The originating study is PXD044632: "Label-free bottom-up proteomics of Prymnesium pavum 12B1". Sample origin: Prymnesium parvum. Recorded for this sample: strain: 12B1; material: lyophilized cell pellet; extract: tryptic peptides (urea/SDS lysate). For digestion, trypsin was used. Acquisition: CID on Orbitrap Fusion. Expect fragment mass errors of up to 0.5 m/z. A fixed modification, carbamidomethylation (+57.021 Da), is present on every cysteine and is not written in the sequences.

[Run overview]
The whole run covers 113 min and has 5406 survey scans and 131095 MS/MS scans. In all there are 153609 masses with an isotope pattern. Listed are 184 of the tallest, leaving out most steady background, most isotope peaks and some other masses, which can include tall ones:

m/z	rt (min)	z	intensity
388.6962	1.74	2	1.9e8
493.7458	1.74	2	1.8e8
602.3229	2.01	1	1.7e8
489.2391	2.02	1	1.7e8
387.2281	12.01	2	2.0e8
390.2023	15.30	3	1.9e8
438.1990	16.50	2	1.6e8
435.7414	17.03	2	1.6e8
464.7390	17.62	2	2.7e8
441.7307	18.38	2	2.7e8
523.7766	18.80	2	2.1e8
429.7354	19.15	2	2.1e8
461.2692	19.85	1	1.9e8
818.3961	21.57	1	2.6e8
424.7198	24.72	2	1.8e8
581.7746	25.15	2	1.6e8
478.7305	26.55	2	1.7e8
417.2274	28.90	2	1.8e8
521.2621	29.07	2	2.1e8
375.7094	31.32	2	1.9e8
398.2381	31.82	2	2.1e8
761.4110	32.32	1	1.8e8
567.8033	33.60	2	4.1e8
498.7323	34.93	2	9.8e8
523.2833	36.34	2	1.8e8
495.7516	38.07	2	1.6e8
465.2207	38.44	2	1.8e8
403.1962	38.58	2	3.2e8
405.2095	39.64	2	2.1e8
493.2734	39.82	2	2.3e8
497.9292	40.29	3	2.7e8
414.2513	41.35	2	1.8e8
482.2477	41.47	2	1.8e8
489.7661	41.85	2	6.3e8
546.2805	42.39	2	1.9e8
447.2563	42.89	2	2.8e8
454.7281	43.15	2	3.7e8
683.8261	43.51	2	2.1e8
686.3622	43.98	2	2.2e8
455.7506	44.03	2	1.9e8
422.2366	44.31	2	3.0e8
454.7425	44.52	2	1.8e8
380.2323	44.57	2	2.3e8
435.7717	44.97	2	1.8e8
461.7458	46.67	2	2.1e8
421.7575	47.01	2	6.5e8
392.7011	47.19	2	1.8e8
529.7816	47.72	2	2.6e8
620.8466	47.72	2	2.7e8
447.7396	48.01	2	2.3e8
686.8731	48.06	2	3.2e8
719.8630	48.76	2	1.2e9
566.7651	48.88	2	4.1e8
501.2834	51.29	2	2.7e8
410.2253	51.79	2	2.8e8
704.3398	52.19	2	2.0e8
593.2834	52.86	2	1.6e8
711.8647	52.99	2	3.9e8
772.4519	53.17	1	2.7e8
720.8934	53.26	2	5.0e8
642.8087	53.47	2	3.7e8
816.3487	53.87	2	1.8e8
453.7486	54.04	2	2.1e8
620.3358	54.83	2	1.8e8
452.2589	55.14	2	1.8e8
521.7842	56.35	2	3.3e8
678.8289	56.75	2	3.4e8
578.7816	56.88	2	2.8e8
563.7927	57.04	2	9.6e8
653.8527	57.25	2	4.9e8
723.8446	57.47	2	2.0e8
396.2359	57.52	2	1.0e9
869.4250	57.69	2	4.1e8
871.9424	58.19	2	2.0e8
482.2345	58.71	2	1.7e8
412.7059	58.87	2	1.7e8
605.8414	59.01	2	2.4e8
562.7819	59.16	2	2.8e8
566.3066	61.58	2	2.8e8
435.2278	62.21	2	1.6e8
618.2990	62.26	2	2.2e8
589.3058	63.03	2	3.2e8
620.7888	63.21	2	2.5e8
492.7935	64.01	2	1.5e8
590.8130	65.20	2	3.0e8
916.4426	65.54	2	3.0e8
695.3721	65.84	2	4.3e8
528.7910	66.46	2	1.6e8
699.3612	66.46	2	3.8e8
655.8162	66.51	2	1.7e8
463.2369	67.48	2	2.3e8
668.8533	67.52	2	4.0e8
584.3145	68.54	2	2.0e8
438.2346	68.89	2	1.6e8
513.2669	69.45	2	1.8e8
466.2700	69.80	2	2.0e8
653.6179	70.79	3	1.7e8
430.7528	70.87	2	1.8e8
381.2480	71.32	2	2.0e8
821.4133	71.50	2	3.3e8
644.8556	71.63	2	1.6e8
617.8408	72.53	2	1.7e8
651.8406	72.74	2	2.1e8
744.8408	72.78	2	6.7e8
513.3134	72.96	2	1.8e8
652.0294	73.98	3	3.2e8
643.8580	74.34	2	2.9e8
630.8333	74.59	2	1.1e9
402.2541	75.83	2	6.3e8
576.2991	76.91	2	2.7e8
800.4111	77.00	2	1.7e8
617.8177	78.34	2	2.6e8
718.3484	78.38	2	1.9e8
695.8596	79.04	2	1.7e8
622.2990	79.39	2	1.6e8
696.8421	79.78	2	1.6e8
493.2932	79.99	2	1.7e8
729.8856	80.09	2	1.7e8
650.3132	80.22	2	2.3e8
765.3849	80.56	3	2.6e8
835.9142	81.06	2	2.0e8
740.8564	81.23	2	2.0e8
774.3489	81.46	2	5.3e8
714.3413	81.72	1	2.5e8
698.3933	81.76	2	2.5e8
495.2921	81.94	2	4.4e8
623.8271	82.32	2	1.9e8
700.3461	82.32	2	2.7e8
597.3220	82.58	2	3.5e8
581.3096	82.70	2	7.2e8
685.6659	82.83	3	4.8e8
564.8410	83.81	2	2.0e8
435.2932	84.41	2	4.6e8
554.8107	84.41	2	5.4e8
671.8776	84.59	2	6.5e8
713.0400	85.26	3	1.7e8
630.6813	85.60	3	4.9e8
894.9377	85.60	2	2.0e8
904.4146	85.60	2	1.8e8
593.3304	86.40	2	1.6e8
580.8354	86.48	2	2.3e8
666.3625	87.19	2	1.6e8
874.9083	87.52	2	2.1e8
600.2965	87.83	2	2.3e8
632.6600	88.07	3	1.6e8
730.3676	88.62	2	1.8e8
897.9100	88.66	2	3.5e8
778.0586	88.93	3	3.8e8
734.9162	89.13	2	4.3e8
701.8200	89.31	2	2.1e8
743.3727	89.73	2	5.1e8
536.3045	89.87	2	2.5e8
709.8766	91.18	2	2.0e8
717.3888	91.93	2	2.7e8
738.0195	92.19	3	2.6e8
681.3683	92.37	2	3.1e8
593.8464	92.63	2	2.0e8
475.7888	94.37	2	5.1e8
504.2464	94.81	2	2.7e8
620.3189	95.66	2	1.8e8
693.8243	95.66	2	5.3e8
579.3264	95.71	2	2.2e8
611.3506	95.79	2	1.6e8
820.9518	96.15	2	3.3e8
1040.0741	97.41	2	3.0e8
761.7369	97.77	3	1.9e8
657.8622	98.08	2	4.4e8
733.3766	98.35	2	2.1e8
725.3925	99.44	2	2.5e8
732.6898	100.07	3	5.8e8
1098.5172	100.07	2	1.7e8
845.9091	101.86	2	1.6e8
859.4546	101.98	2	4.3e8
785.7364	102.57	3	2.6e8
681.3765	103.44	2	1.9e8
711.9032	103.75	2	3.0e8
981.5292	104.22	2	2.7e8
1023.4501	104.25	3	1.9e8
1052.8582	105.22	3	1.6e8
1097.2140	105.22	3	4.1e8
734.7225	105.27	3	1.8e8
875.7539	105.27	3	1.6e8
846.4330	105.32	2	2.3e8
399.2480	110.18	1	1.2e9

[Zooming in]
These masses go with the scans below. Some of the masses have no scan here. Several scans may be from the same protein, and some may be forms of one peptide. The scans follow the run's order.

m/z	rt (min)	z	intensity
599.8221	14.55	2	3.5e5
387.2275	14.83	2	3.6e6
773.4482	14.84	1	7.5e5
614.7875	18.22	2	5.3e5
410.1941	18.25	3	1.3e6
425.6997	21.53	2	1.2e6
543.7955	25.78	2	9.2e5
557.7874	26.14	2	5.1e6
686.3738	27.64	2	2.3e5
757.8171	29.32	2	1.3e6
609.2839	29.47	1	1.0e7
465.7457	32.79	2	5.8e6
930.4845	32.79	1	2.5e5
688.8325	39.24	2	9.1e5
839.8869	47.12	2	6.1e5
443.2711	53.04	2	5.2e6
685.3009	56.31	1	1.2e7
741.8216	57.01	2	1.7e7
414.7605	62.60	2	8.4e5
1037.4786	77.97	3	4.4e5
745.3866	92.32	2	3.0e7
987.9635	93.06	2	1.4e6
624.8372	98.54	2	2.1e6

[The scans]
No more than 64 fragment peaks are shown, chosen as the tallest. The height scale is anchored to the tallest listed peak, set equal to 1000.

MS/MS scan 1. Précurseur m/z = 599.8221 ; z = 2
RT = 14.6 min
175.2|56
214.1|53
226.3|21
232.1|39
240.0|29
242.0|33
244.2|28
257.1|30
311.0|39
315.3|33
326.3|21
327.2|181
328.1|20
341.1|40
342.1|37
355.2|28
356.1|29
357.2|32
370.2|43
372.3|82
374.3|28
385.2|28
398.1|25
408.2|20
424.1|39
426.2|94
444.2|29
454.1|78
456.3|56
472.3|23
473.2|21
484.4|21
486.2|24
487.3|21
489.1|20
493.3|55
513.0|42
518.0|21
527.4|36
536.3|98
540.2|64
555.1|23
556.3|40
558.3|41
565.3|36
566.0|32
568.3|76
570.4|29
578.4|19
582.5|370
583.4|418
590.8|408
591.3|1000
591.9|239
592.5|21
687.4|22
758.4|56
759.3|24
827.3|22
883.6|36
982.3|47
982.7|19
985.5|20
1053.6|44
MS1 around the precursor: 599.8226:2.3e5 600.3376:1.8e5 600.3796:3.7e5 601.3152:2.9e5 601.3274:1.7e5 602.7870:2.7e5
Putative IDs:
1. QQALAEADKPK	99%
Protein: PPM-type phosphatase domain-containing protein (AB1Y20_020209, A0AB34JUF8)
What each peak is: 240.0: b2-NH3+, 244.2: y2+, 257.1: b2+, 311.0: b3-NH3+, 355.2: y3-NH3+, 372.3: y3+, 424.1: b4-NH3+, 536.3: y10++, 558.3: y5+, 590.8: p-H2O++, 687.4: y6+, 758.4: y7+, 759.3: y7+ isotope, 827.3: b8+, 1053.6: y10-NH3+

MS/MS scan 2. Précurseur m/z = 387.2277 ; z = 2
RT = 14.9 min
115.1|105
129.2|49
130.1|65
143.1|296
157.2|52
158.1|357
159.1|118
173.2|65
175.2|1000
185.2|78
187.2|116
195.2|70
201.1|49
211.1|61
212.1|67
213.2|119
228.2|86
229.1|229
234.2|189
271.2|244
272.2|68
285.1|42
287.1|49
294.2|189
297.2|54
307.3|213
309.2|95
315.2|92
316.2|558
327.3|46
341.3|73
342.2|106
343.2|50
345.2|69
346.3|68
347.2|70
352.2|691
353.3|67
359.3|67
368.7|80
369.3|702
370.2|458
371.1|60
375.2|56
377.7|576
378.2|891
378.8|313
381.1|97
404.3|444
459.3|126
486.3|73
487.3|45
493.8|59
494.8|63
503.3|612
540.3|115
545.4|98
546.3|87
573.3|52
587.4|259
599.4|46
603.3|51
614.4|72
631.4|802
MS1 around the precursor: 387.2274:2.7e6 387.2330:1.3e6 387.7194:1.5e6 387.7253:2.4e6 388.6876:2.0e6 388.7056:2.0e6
Putative IDs:
1. AAQVGISK	99%
Protein: GrpE protein homolog (AB1Y20_010577, A0AB34IRG5)
What each peak is: 115.1: a2+, 129.2: y1-H2O+, 130.1: y1-NH3+, 143.1: b2+, 234.2: y2+, 271.2: b3+, 316.2: y6++, 342.2: a4+, 347.2: y3+, 352.2: y7++ or b4-H2O+, 378.2: p-H2O++, 404.3: y4+, 486.3: y5-NH3+, 503.3: y5+, 540.3: b6+, 599.4: a7+, 614.4: y6-NH3+, 631.4: y6+

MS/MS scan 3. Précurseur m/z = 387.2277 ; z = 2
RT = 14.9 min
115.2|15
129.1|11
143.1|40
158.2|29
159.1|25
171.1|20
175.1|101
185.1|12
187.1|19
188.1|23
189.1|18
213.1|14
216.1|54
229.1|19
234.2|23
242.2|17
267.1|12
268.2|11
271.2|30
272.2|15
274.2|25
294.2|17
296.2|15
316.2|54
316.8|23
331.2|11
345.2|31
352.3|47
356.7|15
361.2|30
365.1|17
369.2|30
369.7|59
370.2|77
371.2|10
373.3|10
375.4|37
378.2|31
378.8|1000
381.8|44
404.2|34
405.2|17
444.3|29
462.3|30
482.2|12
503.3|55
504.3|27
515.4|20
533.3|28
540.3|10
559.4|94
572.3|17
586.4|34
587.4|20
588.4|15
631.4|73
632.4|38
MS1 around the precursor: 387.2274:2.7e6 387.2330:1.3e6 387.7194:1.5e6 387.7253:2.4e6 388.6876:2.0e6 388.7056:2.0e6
Same precursor as scan 2 and at about the same time. Shared peaks include scan 2's b2+, b3+, y2+, y4+, y5+, y6+ and y6++.
Putative IDs:
1. AAQVGISK	90%
Protein: GrpE protein homolog (AB1Y20_010577, A0AB34IRG5)
What each peak is: 143.1: b2+, 216.1: y2-H2O+, 234.2: y2+, 271.2: b3+, 316.2: y6++, 370.2: b4+, 371.2: b4+ isotope, 404.2: y4+, 503.3: y5+, 631.4: y6+, 632.4: y6+ isotope

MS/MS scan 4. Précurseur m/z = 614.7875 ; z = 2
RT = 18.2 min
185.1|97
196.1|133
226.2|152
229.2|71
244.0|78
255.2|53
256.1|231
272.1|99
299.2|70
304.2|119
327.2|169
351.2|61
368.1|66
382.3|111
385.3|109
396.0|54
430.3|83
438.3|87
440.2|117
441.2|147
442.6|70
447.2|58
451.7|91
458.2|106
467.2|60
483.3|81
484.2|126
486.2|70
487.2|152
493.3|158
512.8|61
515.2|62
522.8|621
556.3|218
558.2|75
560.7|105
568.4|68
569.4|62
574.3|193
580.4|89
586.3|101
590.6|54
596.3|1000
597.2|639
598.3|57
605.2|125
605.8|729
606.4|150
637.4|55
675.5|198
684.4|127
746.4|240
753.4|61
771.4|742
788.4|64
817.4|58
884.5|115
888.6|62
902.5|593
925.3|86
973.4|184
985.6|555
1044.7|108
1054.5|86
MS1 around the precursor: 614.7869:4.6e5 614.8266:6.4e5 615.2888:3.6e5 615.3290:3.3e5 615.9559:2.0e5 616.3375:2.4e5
Putative IDs:
1. LAAAMSQDHER	99%
Protein: Ceramide glucosyltransferase (AB1Y20_020875, A0AB34JWH2)
What each peak is: 185.1: b2+, 256.1: b3+, 299.2: a4+, 304.2: y2+, 327.2: b4+, 430.3: a5+, 440.2: b5-H2O+, 441.2: y3+, 451.7: y7++, 458.2: b5+, 487.2: y8++, 522.8: y9++, 556.3: y4+, 558.2: y10++, 605.8: p-H2O++, 684.4: y5+, 753.4: y6-H2O+, 771.4: y6+, 788.4: b8+, 902.5: y7+, 973.4: y8+, 1054.5: b10+

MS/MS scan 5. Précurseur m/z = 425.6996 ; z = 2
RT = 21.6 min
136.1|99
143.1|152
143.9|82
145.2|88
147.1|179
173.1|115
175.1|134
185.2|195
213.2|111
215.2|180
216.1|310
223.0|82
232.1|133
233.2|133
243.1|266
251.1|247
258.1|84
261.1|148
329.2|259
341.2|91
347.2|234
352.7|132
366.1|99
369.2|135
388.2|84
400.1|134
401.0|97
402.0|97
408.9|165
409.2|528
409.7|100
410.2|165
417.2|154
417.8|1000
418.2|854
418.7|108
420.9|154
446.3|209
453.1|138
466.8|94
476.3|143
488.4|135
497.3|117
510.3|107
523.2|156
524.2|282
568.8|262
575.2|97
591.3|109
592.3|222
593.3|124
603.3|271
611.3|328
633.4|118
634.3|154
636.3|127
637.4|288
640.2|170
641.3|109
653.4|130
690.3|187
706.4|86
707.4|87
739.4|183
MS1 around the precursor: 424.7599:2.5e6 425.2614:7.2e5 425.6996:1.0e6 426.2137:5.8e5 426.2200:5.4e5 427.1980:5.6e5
Putative IDs: no confident match

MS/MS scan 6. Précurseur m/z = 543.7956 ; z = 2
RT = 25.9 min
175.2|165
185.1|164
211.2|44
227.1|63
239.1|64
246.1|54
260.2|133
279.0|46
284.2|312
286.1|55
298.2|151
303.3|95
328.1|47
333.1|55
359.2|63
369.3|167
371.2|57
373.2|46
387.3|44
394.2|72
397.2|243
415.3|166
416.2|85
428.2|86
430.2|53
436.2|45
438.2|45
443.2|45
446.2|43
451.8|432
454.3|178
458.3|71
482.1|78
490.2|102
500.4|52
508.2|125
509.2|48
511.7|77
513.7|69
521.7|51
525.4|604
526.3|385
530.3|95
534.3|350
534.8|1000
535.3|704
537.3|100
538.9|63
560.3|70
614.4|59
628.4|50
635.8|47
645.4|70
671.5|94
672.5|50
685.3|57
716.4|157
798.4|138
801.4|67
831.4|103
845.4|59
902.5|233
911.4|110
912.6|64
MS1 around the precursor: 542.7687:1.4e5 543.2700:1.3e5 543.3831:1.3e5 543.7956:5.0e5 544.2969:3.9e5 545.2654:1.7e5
Putative IDs:
1. ALADADNIKR	99%
Protein: GrpE protein homolog (AB1Y20_010577, A0AB34IRG5)
What each peak is: 175.2: y1+, 185.1: b2+, 286.1: y2-NH3+, 303.3: y2+, 371.2: b4+, 451.8: y8++, 508.2: y9++, 530.3: y4+, 534.8: p-H2O++, 628.4: y5-NH3+, 645.4: y5+, 716.4: y6+, 831.4: y7+, 902.5: y8+

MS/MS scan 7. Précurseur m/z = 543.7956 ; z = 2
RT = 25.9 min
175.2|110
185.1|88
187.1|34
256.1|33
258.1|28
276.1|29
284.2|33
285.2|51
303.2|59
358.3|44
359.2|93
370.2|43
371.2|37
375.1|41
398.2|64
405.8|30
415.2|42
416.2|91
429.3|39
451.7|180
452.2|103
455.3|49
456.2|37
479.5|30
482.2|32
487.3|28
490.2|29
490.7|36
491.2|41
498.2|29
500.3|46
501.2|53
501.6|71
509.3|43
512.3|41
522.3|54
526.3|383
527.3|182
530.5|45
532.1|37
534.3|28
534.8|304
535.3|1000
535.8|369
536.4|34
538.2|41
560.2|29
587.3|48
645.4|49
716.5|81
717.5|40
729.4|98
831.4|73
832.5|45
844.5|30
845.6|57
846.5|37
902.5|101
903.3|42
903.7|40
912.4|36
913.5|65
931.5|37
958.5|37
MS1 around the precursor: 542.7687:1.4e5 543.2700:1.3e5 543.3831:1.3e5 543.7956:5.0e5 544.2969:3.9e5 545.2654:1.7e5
Same precursor as scan 6 and at about the same time. The peaks in common include scan 6's y1+, y2+, y4+, y5+, y6+, y7+, y8+ and y8++.
Putative IDs:
1. ALADADNIKR	99%
Protein: GrpE protein homolog (AB1Y20_010577, A0AB34IRG5)
What each peak is: 175.2: y1+, 185.1: b2+, 256.1: b3+, 285.2: y2-H2O+, 303.2: y2+, 416.2: y3+, 451.7: y8++, 512.3: y4-H2O+, 530.5: y4+, 535.3: p-H2O++, 645.4: y5+, 716.5: y6+, 717.5: y6+ isotope, 831.4: y7+, 832.5: y7+ isotope, 902.5: y8+, 903.3: y8+ isotope, 912.4: b9+

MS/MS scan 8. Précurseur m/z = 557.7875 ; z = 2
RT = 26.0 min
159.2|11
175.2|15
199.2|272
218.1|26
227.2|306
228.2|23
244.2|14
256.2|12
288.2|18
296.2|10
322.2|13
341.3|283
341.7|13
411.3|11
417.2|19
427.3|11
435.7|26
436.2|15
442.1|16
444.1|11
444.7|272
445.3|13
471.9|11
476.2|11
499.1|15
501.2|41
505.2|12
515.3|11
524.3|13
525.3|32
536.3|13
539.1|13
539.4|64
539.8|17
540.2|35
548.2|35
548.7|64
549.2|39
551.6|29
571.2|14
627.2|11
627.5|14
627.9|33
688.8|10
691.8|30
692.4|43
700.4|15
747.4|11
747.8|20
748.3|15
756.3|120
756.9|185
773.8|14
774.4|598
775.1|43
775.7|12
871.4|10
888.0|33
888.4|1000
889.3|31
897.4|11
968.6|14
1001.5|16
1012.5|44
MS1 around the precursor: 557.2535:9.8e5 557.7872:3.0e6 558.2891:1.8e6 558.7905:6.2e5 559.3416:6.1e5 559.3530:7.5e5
Putative IDs:
1. IINPNTDEAK	98%
Protein: AAA+ ATPase domain-containing protein (AB1Y20_010196, A0AB34K2Y4)
What each peak is: 199.2: a2+, 218.1: y2+, 227.2: b2+, 341.3: b3+, 435.7: y8-H2O++, 444.7: y8++, 501.2: y9++, 548.7: p-H2O++, 756.3: y7-H2O+, 774.4: y7+, 888.4: y8+, 889.3: y8+ isotope

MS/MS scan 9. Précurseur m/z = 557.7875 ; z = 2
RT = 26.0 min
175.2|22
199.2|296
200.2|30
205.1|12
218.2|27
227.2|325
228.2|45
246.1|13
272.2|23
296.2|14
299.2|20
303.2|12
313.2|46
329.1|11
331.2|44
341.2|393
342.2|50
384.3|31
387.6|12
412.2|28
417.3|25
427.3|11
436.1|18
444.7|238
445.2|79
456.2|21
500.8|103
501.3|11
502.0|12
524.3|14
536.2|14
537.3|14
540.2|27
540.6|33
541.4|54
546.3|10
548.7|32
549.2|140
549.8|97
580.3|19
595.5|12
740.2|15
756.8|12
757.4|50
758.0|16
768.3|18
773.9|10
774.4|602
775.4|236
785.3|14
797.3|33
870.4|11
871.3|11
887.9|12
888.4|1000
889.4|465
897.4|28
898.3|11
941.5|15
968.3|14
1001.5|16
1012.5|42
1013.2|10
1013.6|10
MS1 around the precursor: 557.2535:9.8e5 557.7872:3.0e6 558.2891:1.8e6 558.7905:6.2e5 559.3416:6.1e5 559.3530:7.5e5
The same precursor as scan 8 and at about the same time. The peaks in common include that scan's b2+, b3+, y2+, y7+, y8+ and y8++.
Putative IDs:
1. IINPNTDEAK	99%
Protein: AAA+ ATPase domain-containing protein (AB1Y20_010196, A0AB34K2Y4)
What each peak is: 199.2: a2+, 218.2: y2+, 227.2: b2+, 313.2: a3+, 341.2: b3+, 444.7: y8++, 445.2: y4-NH3+, 549.8: p-NH3++, 757.4: y7-NH3+, 774.4: y7+, 775.4: y7+ isotope, 888.4: y8+, 889.4: y8+ isotope, 897.4: b8+, 898.3: b8+ isotope

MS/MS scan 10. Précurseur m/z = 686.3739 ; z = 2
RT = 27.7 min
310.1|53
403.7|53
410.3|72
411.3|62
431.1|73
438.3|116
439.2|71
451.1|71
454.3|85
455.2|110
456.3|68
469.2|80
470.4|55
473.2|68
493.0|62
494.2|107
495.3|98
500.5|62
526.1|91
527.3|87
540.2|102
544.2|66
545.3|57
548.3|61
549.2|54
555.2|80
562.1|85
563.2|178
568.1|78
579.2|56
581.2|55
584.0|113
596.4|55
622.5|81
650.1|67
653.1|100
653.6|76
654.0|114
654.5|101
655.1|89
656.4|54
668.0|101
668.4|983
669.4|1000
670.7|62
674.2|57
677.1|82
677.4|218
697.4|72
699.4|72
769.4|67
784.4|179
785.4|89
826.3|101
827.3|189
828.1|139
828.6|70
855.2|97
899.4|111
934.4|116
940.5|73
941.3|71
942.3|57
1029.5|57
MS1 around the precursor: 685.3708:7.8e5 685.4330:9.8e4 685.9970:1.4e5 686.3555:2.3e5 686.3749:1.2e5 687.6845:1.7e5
Putative IDs: no peptide assigned

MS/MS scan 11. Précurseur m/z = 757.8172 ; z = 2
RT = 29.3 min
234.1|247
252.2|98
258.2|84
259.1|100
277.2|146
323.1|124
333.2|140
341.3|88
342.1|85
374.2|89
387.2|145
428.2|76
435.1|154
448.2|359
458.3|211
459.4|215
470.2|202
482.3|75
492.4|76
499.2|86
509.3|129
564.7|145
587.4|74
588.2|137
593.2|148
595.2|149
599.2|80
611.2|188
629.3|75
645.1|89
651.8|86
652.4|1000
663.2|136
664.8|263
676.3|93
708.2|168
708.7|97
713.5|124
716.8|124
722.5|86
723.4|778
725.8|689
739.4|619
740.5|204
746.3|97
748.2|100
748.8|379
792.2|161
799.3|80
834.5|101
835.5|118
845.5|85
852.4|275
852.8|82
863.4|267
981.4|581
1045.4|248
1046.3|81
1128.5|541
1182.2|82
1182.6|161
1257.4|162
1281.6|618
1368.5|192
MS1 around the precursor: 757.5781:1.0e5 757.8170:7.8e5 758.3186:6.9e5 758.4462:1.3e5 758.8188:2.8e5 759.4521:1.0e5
Putative IDs:
1. VSAEM[+15.9949]EEAGM[+15.9949]DVSK	99%
Protein: Ammonium transporter (AB1Y20_005113, A0AB34J2F3)
What each peak is: 234.1: y2+, 258.2: b3+, 333.2: y3+, 387.2: b4+, 448.2: y4+, 482.3: y9-H2O++, 564.7: y10++, 595.2: y5+, 629.3: y11++, 652.4: y6+, 663.2: b6+, 664.8: y12++, 708.2: y13++, 723.4: y7+, 748.8: p-H2O++, 792.2: b7+, 852.4: y8+, 863.4: b8+, 981.4: y9+, 1128.5: y10+, 1182.2: b11+, 1257.4: y11+, 1281.6: b12+, 1368.5: b13+

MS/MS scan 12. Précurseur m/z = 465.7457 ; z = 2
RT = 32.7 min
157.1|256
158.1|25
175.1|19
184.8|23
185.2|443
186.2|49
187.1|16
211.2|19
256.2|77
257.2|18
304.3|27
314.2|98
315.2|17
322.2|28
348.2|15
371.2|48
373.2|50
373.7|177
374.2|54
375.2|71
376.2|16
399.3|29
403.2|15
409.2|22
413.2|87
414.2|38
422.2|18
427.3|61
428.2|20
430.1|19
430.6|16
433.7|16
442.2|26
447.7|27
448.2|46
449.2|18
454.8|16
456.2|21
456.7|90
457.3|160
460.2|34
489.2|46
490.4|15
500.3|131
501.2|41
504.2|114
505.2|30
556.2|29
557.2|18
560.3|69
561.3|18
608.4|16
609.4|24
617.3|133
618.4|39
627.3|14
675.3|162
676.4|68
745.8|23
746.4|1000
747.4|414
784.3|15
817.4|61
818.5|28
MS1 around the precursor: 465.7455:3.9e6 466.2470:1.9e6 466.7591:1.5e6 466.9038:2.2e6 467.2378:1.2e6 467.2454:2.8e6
Relative to scan 6, the neutral mass is about 156.10 Da lighter. Shared peaks include scan 6's b2+ and b4+. Moved by the same mass: that scan's y4+ to 374.2 (y3+ here), y5+ to 489.2 (y4+ here), y6+ to 560.3 (y5+ here), y7+ to 675.3 (y6+ here), y8+ to 746.4 (y7+ here).
Putative IDs:
1. ALADADNIK	95%
Protein: GrpE protein homolog (AB1Y20_010577, A0AB34IRG5)
What each peak is: 157.1: a2+, 185.2: b2+, 256.2: b3+, 371.2: b4+, 373.7: y7++, 374.2: y3+, 442.2: b5+, 456.7: p-H2O++, 489.2: y4+, 490.4: y4+ isotope, 560.3: y5+, 561.3: y5+ isotope, 675.3: y6+, 676.4: y6+ isotope, 746.4: y7+, 747.4: y7+ isotope

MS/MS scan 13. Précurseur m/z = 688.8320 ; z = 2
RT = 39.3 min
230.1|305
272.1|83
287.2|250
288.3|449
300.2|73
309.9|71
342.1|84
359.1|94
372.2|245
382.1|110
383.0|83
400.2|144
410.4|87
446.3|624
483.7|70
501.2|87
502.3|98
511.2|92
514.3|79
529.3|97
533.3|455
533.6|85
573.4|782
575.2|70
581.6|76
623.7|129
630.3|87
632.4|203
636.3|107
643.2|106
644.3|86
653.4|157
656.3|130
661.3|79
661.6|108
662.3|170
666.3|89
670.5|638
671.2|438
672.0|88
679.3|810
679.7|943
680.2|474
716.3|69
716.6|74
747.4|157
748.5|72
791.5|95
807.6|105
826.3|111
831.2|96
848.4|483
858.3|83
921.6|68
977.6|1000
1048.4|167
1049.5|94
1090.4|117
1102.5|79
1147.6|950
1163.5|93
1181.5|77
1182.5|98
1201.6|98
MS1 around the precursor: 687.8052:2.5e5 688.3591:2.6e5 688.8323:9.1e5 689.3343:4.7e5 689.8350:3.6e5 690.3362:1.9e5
Putative IDs:
1. TQGIETDVSSSPR	99%
Protein: Uncharacterized protein (AB1Y20_013937, A0AB34IFW1)
What each peak is: 230.1: b2+, 272.1: y2+, 287.2: b3+, 359.1: y3+, 372.2: a4+, 400.2: b4+, 446.3: y4+, 511.2: b5-H2O+, 529.3: b5+, 533.3: y5+, 630.3: b6+, 632.4: y6+, 679.7: p-H2O++, 747.4: y7+, 748.5: y7+ isotope, 848.4: y8+, 977.6: y9+, 1090.4: y10+, 1147.6: y11+

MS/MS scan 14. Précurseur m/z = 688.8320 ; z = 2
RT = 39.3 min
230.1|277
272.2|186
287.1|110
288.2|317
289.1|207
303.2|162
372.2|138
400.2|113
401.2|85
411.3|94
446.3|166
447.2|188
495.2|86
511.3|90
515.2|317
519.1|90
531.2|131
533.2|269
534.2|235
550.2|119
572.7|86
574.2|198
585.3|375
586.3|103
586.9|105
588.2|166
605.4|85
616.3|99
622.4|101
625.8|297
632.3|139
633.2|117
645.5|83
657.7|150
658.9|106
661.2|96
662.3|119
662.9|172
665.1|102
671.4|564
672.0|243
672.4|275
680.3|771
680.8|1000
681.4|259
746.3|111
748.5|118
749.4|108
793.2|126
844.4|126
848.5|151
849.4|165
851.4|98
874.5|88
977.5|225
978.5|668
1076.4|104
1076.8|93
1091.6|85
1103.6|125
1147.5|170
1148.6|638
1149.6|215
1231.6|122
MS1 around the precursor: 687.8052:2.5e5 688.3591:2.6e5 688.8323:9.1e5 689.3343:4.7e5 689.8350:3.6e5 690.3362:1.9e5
Same precursor as scan 13 and at about the same time. The peaks in common include that scan's b4+, y2+, y4+, y5+, y6+, y8+, y9+ and y11+.
Putative IDs:
1. TQGIETDVSSSPR	99%
Protein: Uncharacterized protein (AB1Y20_013937, A0AB34IFW1)
What each peak is: 230.1: b2+, 272.2: y2+, 287.1: b3+, 372.2: a4+, 400.2: b4+, 446.3: y4+, 511.3: b5-H2O+, 533.2: y5+, 574.2: y11++, 632.3: y6+, 680.8: p-NH3++, 844.4: b8+, 848.5: y8+, 977.5: y9+, 1147.5: y11+

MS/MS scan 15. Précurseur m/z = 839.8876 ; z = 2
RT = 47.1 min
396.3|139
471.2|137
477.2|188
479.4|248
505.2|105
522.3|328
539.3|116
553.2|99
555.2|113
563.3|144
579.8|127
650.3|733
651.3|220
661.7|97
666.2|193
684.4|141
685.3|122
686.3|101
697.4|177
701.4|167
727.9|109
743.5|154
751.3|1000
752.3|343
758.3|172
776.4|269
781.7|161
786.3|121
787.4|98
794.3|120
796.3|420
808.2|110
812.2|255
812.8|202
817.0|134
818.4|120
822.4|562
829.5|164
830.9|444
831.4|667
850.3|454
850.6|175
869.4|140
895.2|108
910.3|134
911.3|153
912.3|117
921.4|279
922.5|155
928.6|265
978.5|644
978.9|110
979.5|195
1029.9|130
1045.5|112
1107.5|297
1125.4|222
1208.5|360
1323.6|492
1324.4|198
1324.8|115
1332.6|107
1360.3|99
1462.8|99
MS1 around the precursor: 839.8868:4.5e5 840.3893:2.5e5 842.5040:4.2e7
Putative IDs:
1. NAGLDTEGAVTSSEEAK	99%
Protein: Uncharacterized protein (AB1Y20_013937, A0AB34IFW1)
What each peak is: 471.2: b5+, 555.2: b6-NH3+, 563.3: y5+, 650.3: y6+, 651.3: y6+ isotope, 684.4: b7-NH3+, 701.4: b7+, 751.3: y7+, 752.3: y7+ isotope, 758.3: b8+, 812.2: b9-NH3+, 829.5: b9+, 830.9: p-H2O++, 850.3: y8+, 911.3: b10-NH3+, 921.4: y9+, 922.5: y9+ isotope, 978.5: y10+, 1107.5: y11+, 1208.5: y12+, 1323.6: y13+, 1332.6: b14+

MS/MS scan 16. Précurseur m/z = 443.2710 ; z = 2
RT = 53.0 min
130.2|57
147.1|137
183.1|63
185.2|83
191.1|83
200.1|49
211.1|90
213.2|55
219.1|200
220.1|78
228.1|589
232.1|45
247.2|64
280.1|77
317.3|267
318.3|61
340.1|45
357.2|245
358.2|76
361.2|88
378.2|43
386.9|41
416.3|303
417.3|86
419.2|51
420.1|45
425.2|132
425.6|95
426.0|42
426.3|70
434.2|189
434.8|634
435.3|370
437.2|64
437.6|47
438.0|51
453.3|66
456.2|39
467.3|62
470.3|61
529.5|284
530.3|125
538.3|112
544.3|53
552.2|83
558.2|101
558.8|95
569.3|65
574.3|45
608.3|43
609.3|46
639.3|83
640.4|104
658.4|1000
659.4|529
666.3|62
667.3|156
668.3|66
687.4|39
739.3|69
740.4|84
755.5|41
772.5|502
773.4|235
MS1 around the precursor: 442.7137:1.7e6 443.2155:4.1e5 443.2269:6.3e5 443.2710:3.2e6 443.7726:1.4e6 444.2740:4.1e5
Putative IDs:
1. INEIVGIK	99%
Protein: AAA+ ATPase domain-containing protein (AB1Y20_010196, A0AB34K2Y4)
What each peak is: 130.2: y1-NH3+, 147.1: y1+, 200.1: a2+, 211.1: b2-NH3+, 228.1: b2+, 317.3: y3+, 340.1: b3-NH3+, 357.2: b3+, 358.2: b3+ isotope, 416.3: y4+, 417.3: y4+ isotope, 434.8: p-H2O++, 435.3: p-NH3++, 453.3: b4-NH3+, 470.3: b4+, 529.5: y5+, 530.3: y5+ isotope, 552.2: b5-NH3+, 569.3: b5+, 608.3: b6-H2O+, 609.3: b6-NH3+, 658.4: y6+, 659.4: y6+ isotope, 755.5: y7-NH3+, 772.5: y7+, 773.4: y7+ isotope

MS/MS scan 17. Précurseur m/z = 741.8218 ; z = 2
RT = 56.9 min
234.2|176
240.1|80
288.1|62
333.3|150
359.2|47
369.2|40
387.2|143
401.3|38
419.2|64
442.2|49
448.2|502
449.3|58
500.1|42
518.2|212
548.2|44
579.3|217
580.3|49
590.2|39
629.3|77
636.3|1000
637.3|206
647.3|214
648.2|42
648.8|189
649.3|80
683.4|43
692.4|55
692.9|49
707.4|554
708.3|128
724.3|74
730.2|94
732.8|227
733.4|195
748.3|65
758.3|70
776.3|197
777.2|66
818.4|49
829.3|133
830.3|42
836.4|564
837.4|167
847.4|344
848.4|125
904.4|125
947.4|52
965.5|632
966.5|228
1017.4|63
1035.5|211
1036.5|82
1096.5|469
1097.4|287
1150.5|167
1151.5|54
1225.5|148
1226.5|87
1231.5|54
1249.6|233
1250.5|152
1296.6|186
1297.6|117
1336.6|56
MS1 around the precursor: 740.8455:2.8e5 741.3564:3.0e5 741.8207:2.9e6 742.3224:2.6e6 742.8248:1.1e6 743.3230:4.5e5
Against scan 11, the neutral mass is about 31.99 Da lighter. The peaks in common include that scan's b4+, y2+, y3+ and y4+. Shifted by that mass: scan 11's b11+ to 1150.5, b12+ to 1249.6, b13+ to 1336.6, y10+ to 1096.5, y11+ to 1225.5.
Putative IDs:
1. VSAEMEEAGMDVSK	99%
Protein: Ammonium transporter (AB1Y20_005113, A0AB34J2F3)
What each peak is: 234.2: y2+, 240.1: b3-H2O+, 333.3: y3+, 359.2: a4+, 369.2: b4-H2O+, 387.2: b4+, 448.2: y4+, 449.3: y4+ isotope, 500.1: b5-H2O+, 518.2: b5+, 579.3: y5+, 580.3: y5+ isotope, 629.3: b6-H2O+, 636.3: y6+, 637.3: y6+ isotope, 647.3: b6+, 648.2: b6+ isotope, 648.8: y12++, 683.4: y13-H2O++, 692.4: y13++, 707.4: y7+, 708.3: y7+ isotope, 732.8: p-H2O++, 748.3: a7+, 758.3: b7-H2O+, 776.3: b7+, 777.2: b7+ isotope, 818.4: y8-H2O+, 829.3: b8-H2O+, 830.3: b8-H2O+ isotope, 836.4: y8+, 837.4: y8+ isotope, 847.4: b8+, 848.4: b8+ isotope, 904.4: b9+, 947.4: y9-H2O+, 965.5: y9+, 966.5: y9+ isotope, 1017.4: b10-H2O+, 1035.5: b10+, 1036.5: b10+ isotope, 1096.5: y10+, 1097.4: y10+ isotope, 1150.5: b11+, 1151.5: b11+ isotope, 1225.5: y11+, 1226.5: y11+ isotope, 1231.5: b12-H2O+, 1249.6: b12+, 1250.5: b12+ isotope, 1296.6: y12+, 1297.6: y12+ isotope, 1336.6: b13+

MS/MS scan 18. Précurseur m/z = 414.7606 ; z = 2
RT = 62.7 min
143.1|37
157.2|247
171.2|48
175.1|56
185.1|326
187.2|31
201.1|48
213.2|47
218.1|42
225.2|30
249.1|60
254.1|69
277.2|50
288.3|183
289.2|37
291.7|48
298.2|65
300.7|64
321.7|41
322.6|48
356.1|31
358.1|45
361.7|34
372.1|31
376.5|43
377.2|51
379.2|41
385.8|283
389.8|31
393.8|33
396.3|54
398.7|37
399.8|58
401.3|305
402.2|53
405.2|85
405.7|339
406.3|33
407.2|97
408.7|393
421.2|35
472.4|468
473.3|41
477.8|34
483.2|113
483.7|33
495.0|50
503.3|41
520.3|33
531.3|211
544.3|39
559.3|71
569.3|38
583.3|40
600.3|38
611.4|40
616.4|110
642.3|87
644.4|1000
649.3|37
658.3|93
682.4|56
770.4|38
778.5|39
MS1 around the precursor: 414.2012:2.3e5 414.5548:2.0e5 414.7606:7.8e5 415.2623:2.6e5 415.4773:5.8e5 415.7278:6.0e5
Putative IDs:
1. ALLELAAK	85%
2. IALELAAK	5%
More than one peptide fits the precursor and some of the fragments.
What each peak is for the leading candidate: 157.2: a2+, 185.1: b2+, 218.1: y2+, 289.2: y3+, 298.2: b3+, 405.7: p-H2O++, 531.3: y5+, 611.4: b6+, 644.4: y6+, 682.4: b7+

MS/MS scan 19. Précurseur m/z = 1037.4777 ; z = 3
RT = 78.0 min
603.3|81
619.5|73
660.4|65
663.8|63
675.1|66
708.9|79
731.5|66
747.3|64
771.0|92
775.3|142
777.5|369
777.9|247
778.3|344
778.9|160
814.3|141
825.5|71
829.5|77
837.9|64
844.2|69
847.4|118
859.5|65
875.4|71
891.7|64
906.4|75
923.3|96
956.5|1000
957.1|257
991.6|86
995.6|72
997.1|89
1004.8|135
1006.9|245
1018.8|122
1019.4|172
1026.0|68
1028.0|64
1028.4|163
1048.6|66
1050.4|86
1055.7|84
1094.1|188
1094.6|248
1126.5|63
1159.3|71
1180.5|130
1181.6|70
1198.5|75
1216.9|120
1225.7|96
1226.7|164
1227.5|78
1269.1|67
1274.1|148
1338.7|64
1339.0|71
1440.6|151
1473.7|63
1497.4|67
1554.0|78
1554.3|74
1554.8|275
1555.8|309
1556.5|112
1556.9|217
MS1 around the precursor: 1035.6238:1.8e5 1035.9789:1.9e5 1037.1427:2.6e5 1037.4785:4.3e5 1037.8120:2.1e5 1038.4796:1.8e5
Putative IDs:
1. TQGFENDMSSTPPVYAEEAPVKPSEEAAK via the M+1 peak	90%
Protein: Uncharacterized protein (AB1Y20_013937, A0AB34IFW1)
What each peak is: 731.5: y7+, 775.3: b7-NH3+, 906.4: b8-NH3+, 923.3: b8+, 956.5: y18++, 1006.9: y19++, 1028.4: b19++, 1050.4: y20++, 1055.7: y10+, 1094.1: y21++, 1126.5: y11+, 1180.5: b11-H2O+, 1181.6: b11-H2O+ isotope, 1198.5: b11+, 1216.9: y23++, 1274.1: y24++, 1338.7: y25++, 1440.6: y27++

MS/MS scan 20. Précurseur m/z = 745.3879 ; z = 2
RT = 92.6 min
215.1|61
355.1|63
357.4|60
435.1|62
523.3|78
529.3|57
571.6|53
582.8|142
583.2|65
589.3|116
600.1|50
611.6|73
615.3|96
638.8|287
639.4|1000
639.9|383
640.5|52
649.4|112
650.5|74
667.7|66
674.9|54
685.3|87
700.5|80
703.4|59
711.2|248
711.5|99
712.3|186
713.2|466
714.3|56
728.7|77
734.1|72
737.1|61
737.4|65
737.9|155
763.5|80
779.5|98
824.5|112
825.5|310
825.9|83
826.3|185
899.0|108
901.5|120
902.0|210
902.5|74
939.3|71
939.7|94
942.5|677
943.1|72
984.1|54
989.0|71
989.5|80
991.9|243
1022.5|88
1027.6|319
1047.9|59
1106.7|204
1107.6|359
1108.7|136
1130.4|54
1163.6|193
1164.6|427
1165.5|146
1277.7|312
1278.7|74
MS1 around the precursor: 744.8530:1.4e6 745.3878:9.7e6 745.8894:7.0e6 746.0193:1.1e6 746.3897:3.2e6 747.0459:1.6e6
Putative IDs: unknown

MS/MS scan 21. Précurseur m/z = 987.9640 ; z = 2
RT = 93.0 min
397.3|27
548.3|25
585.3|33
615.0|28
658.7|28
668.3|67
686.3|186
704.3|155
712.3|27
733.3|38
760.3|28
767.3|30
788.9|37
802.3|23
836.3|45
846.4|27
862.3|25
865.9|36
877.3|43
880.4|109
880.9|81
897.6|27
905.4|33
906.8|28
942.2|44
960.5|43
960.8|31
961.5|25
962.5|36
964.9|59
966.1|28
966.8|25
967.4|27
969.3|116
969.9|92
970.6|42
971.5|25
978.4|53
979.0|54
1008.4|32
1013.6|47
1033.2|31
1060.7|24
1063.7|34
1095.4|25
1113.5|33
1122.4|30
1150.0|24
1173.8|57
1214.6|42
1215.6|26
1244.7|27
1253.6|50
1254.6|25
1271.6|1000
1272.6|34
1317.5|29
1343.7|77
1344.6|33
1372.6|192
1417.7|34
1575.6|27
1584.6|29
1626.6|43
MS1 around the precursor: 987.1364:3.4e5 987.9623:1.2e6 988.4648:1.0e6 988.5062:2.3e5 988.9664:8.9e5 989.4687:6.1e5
Putative IDs:
1. ESDTGLTPPSQWDLVSDK	90%
Protein: AAA+ ATPase domain-containing protein (AB1Y20_010196, A0AB34K2Y4)
What each peak is: 585.3: b6-H2O+, 686.3: b7-H2O+, 704.3: b7+, 862.3: y7+, 880.4: b9-H2O+, 967.4: b10-H2O+, 979.0: p-H2O++, 1095.4: b11-H2O+, 1113.5: b11+, 1253.6: y11-H2O+, 1271.6: y11+, 1272.6: y11+ isotope, 1372.6: y12+

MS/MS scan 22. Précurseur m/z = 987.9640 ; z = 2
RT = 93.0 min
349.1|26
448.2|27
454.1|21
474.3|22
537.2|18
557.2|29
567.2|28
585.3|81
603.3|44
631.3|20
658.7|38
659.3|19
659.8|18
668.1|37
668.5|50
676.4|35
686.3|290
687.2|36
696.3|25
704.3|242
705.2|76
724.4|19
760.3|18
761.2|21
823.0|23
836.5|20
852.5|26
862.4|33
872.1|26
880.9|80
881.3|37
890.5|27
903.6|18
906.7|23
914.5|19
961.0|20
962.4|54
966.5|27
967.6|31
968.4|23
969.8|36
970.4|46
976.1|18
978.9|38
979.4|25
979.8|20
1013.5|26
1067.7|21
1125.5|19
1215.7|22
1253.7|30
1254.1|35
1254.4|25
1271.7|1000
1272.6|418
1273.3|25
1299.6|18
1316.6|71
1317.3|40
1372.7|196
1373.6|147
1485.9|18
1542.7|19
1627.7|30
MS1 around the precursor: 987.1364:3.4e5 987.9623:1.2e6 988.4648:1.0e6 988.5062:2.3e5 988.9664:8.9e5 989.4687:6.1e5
Same precursor as scan 21 and at about the same time. Recurring here: scan 21's b7+, y7+, y11+ and y12+.
Putative IDs:
1. ESDTGLTPPSQWDLVSDK	90%
Protein: AAA+ ATPase domain-containing protein (AB1Y20_010196, A0AB34K2Y4)
What each peak is: 349.1: y3+, 448.2: y4+, 585.3: b6-H2O+, 603.3: b6+, 686.3: b7-H2O+, 687.2: b7-H2O+ isotope, 704.3: b7+, 705.2: b7+ isotope, 862.4: y7+, 967.6: b10-H2O+, 968.4: b10-H2O+ isotope, 978.9: p-H2O++, 1253.7: y11-H2O+, 1271.7: y11+, 1272.6: y11+ isotope, 1299.6: b12+, 1372.7: y12+, 1373.6: y12+ isotope

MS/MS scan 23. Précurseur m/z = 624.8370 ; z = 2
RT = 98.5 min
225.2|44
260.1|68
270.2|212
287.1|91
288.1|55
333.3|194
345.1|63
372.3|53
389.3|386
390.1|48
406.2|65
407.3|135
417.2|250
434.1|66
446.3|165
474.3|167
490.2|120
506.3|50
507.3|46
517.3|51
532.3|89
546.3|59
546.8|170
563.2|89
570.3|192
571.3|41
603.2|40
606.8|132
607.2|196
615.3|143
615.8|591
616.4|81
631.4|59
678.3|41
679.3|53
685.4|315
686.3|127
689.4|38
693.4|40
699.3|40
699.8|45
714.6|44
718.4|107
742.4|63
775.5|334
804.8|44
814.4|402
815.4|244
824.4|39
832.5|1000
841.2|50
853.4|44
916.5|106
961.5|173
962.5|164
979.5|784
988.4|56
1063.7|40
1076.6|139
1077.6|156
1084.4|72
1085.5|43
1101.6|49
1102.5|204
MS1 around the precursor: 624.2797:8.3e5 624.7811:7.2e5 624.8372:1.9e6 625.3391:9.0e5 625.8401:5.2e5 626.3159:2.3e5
Putative IDs:
1. VGIFGGSNALWK	99%
Protein: Ceramide glucosyltransferase (AB1Y20_020875, A0AB34JWH2)
What each peak is: 270.2: b3+, 333.3: y2+, 389.3: a4+, 417.2: b4+, 446.3: y3+, 474.3: b5+, 490.2: y9++, 517.3: y4+, 546.8: y10++, 615.8: p-H2O++, 631.4: y5+, 718.4: y6+, 775.5: y7+, 832.5: y8+, 916.5: b10+, 961.5: y9-H2O+, 979.5: y9+, 1102.5: b11+

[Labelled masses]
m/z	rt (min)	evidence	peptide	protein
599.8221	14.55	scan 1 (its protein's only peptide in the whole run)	QQALAEADKPK	PPM-type phosphatase domain-containing protein (A0AB34JUF8) (rests on one peptide)
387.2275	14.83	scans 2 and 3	AAQVGISK	GrpE protein homolog (A0AB34IRG5)
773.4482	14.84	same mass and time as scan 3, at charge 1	AAQVGISK	GrpE protein homolog (A0AB34IRG5)
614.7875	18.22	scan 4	LAAAMSQDHER	Ceramide glucosyltransferase (A0AB34JWH2)
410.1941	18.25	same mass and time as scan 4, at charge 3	LAAAMSQDHER	Ceramide glucosyltransferase (A0AB34JWH2)
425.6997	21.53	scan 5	no label	-
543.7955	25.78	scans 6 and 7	ALADADNIKR	GrpE protein homolog (A0AB34IRG5)
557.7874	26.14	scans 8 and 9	IINPNTDEAK	AAA+ ATPase domain-containing protein (A0AB34K2Y4)
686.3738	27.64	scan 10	no label	-
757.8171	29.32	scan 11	VSAEM[+15.9949]EEAGM[+15.9949]DVSK	Ammonium transporter (A0AB34J2F3)
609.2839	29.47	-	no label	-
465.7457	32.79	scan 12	ALADADNIK	GrpE protein homolog (A0AB34IRG5)
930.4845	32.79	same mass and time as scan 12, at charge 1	ALADADNIK	GrpE protein homolog (A0AB34IRG5)
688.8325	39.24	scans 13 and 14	TQGIETDVSSSPR	Uncharacterized protein (A0AB34IFW1)
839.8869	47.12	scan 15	NAGLDTEGAVTSSEEAK	Uncharacterized protein (A0AB34IFW1)
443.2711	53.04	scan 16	INEIVGIK	AAA+ ATPase domain-containing protein (A0AB34K2Y4)
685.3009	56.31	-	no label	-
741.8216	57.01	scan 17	VSAEMEEAGMDVSK	Ammonium transporter (A0AB34J2F3)
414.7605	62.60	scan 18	ALLELAAK	-
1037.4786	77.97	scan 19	TQGFENDMSSTPPVYAEEAPVKPSEEAAK via the M+1 peak	Uncharacterized protein (A0AB34IFW1)
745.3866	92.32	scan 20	no label	-
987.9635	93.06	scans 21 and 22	ESDTGLTPPSQWDLVSDK	AAA+ ATPase domain-containing protein (A0AB34K2Y4)
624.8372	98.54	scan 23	VGIFGGSNALWK	Ceramide glucosyltransferase (A0AB34JWH2)

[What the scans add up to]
- Scans 2, 3, 6, 7 and 12: 3 peptides of GrpE protein homolog (AB1Y20_010577, A0AB34IRG5). These scans cover residues 111-120 and 239-246 of its 250 residues.
- Scans 4 and 23: 2 peptides of Ceramide glucosyltransferase (AB1Y20_020875, A0AB34JWH2). These scans cover residues 93-103 and 269-280 of its 583 residues.
- Scans 8, 9, 16, 21 and 22: 3 peptides of AAA+ ATPase domain-containing protein (AB1Y20_010196, A0AB34K2Y4). These scans cover residues 56-81 and 98-107 of its 430 residues.
- Scans 13, 14, 15 and 19: 3 peptides of Uncharacterized protein (AB1Y20_013937, A0AB34IFW1). These scans cover residues 123-139, 463-475 and 551-579 of its 1013 residues.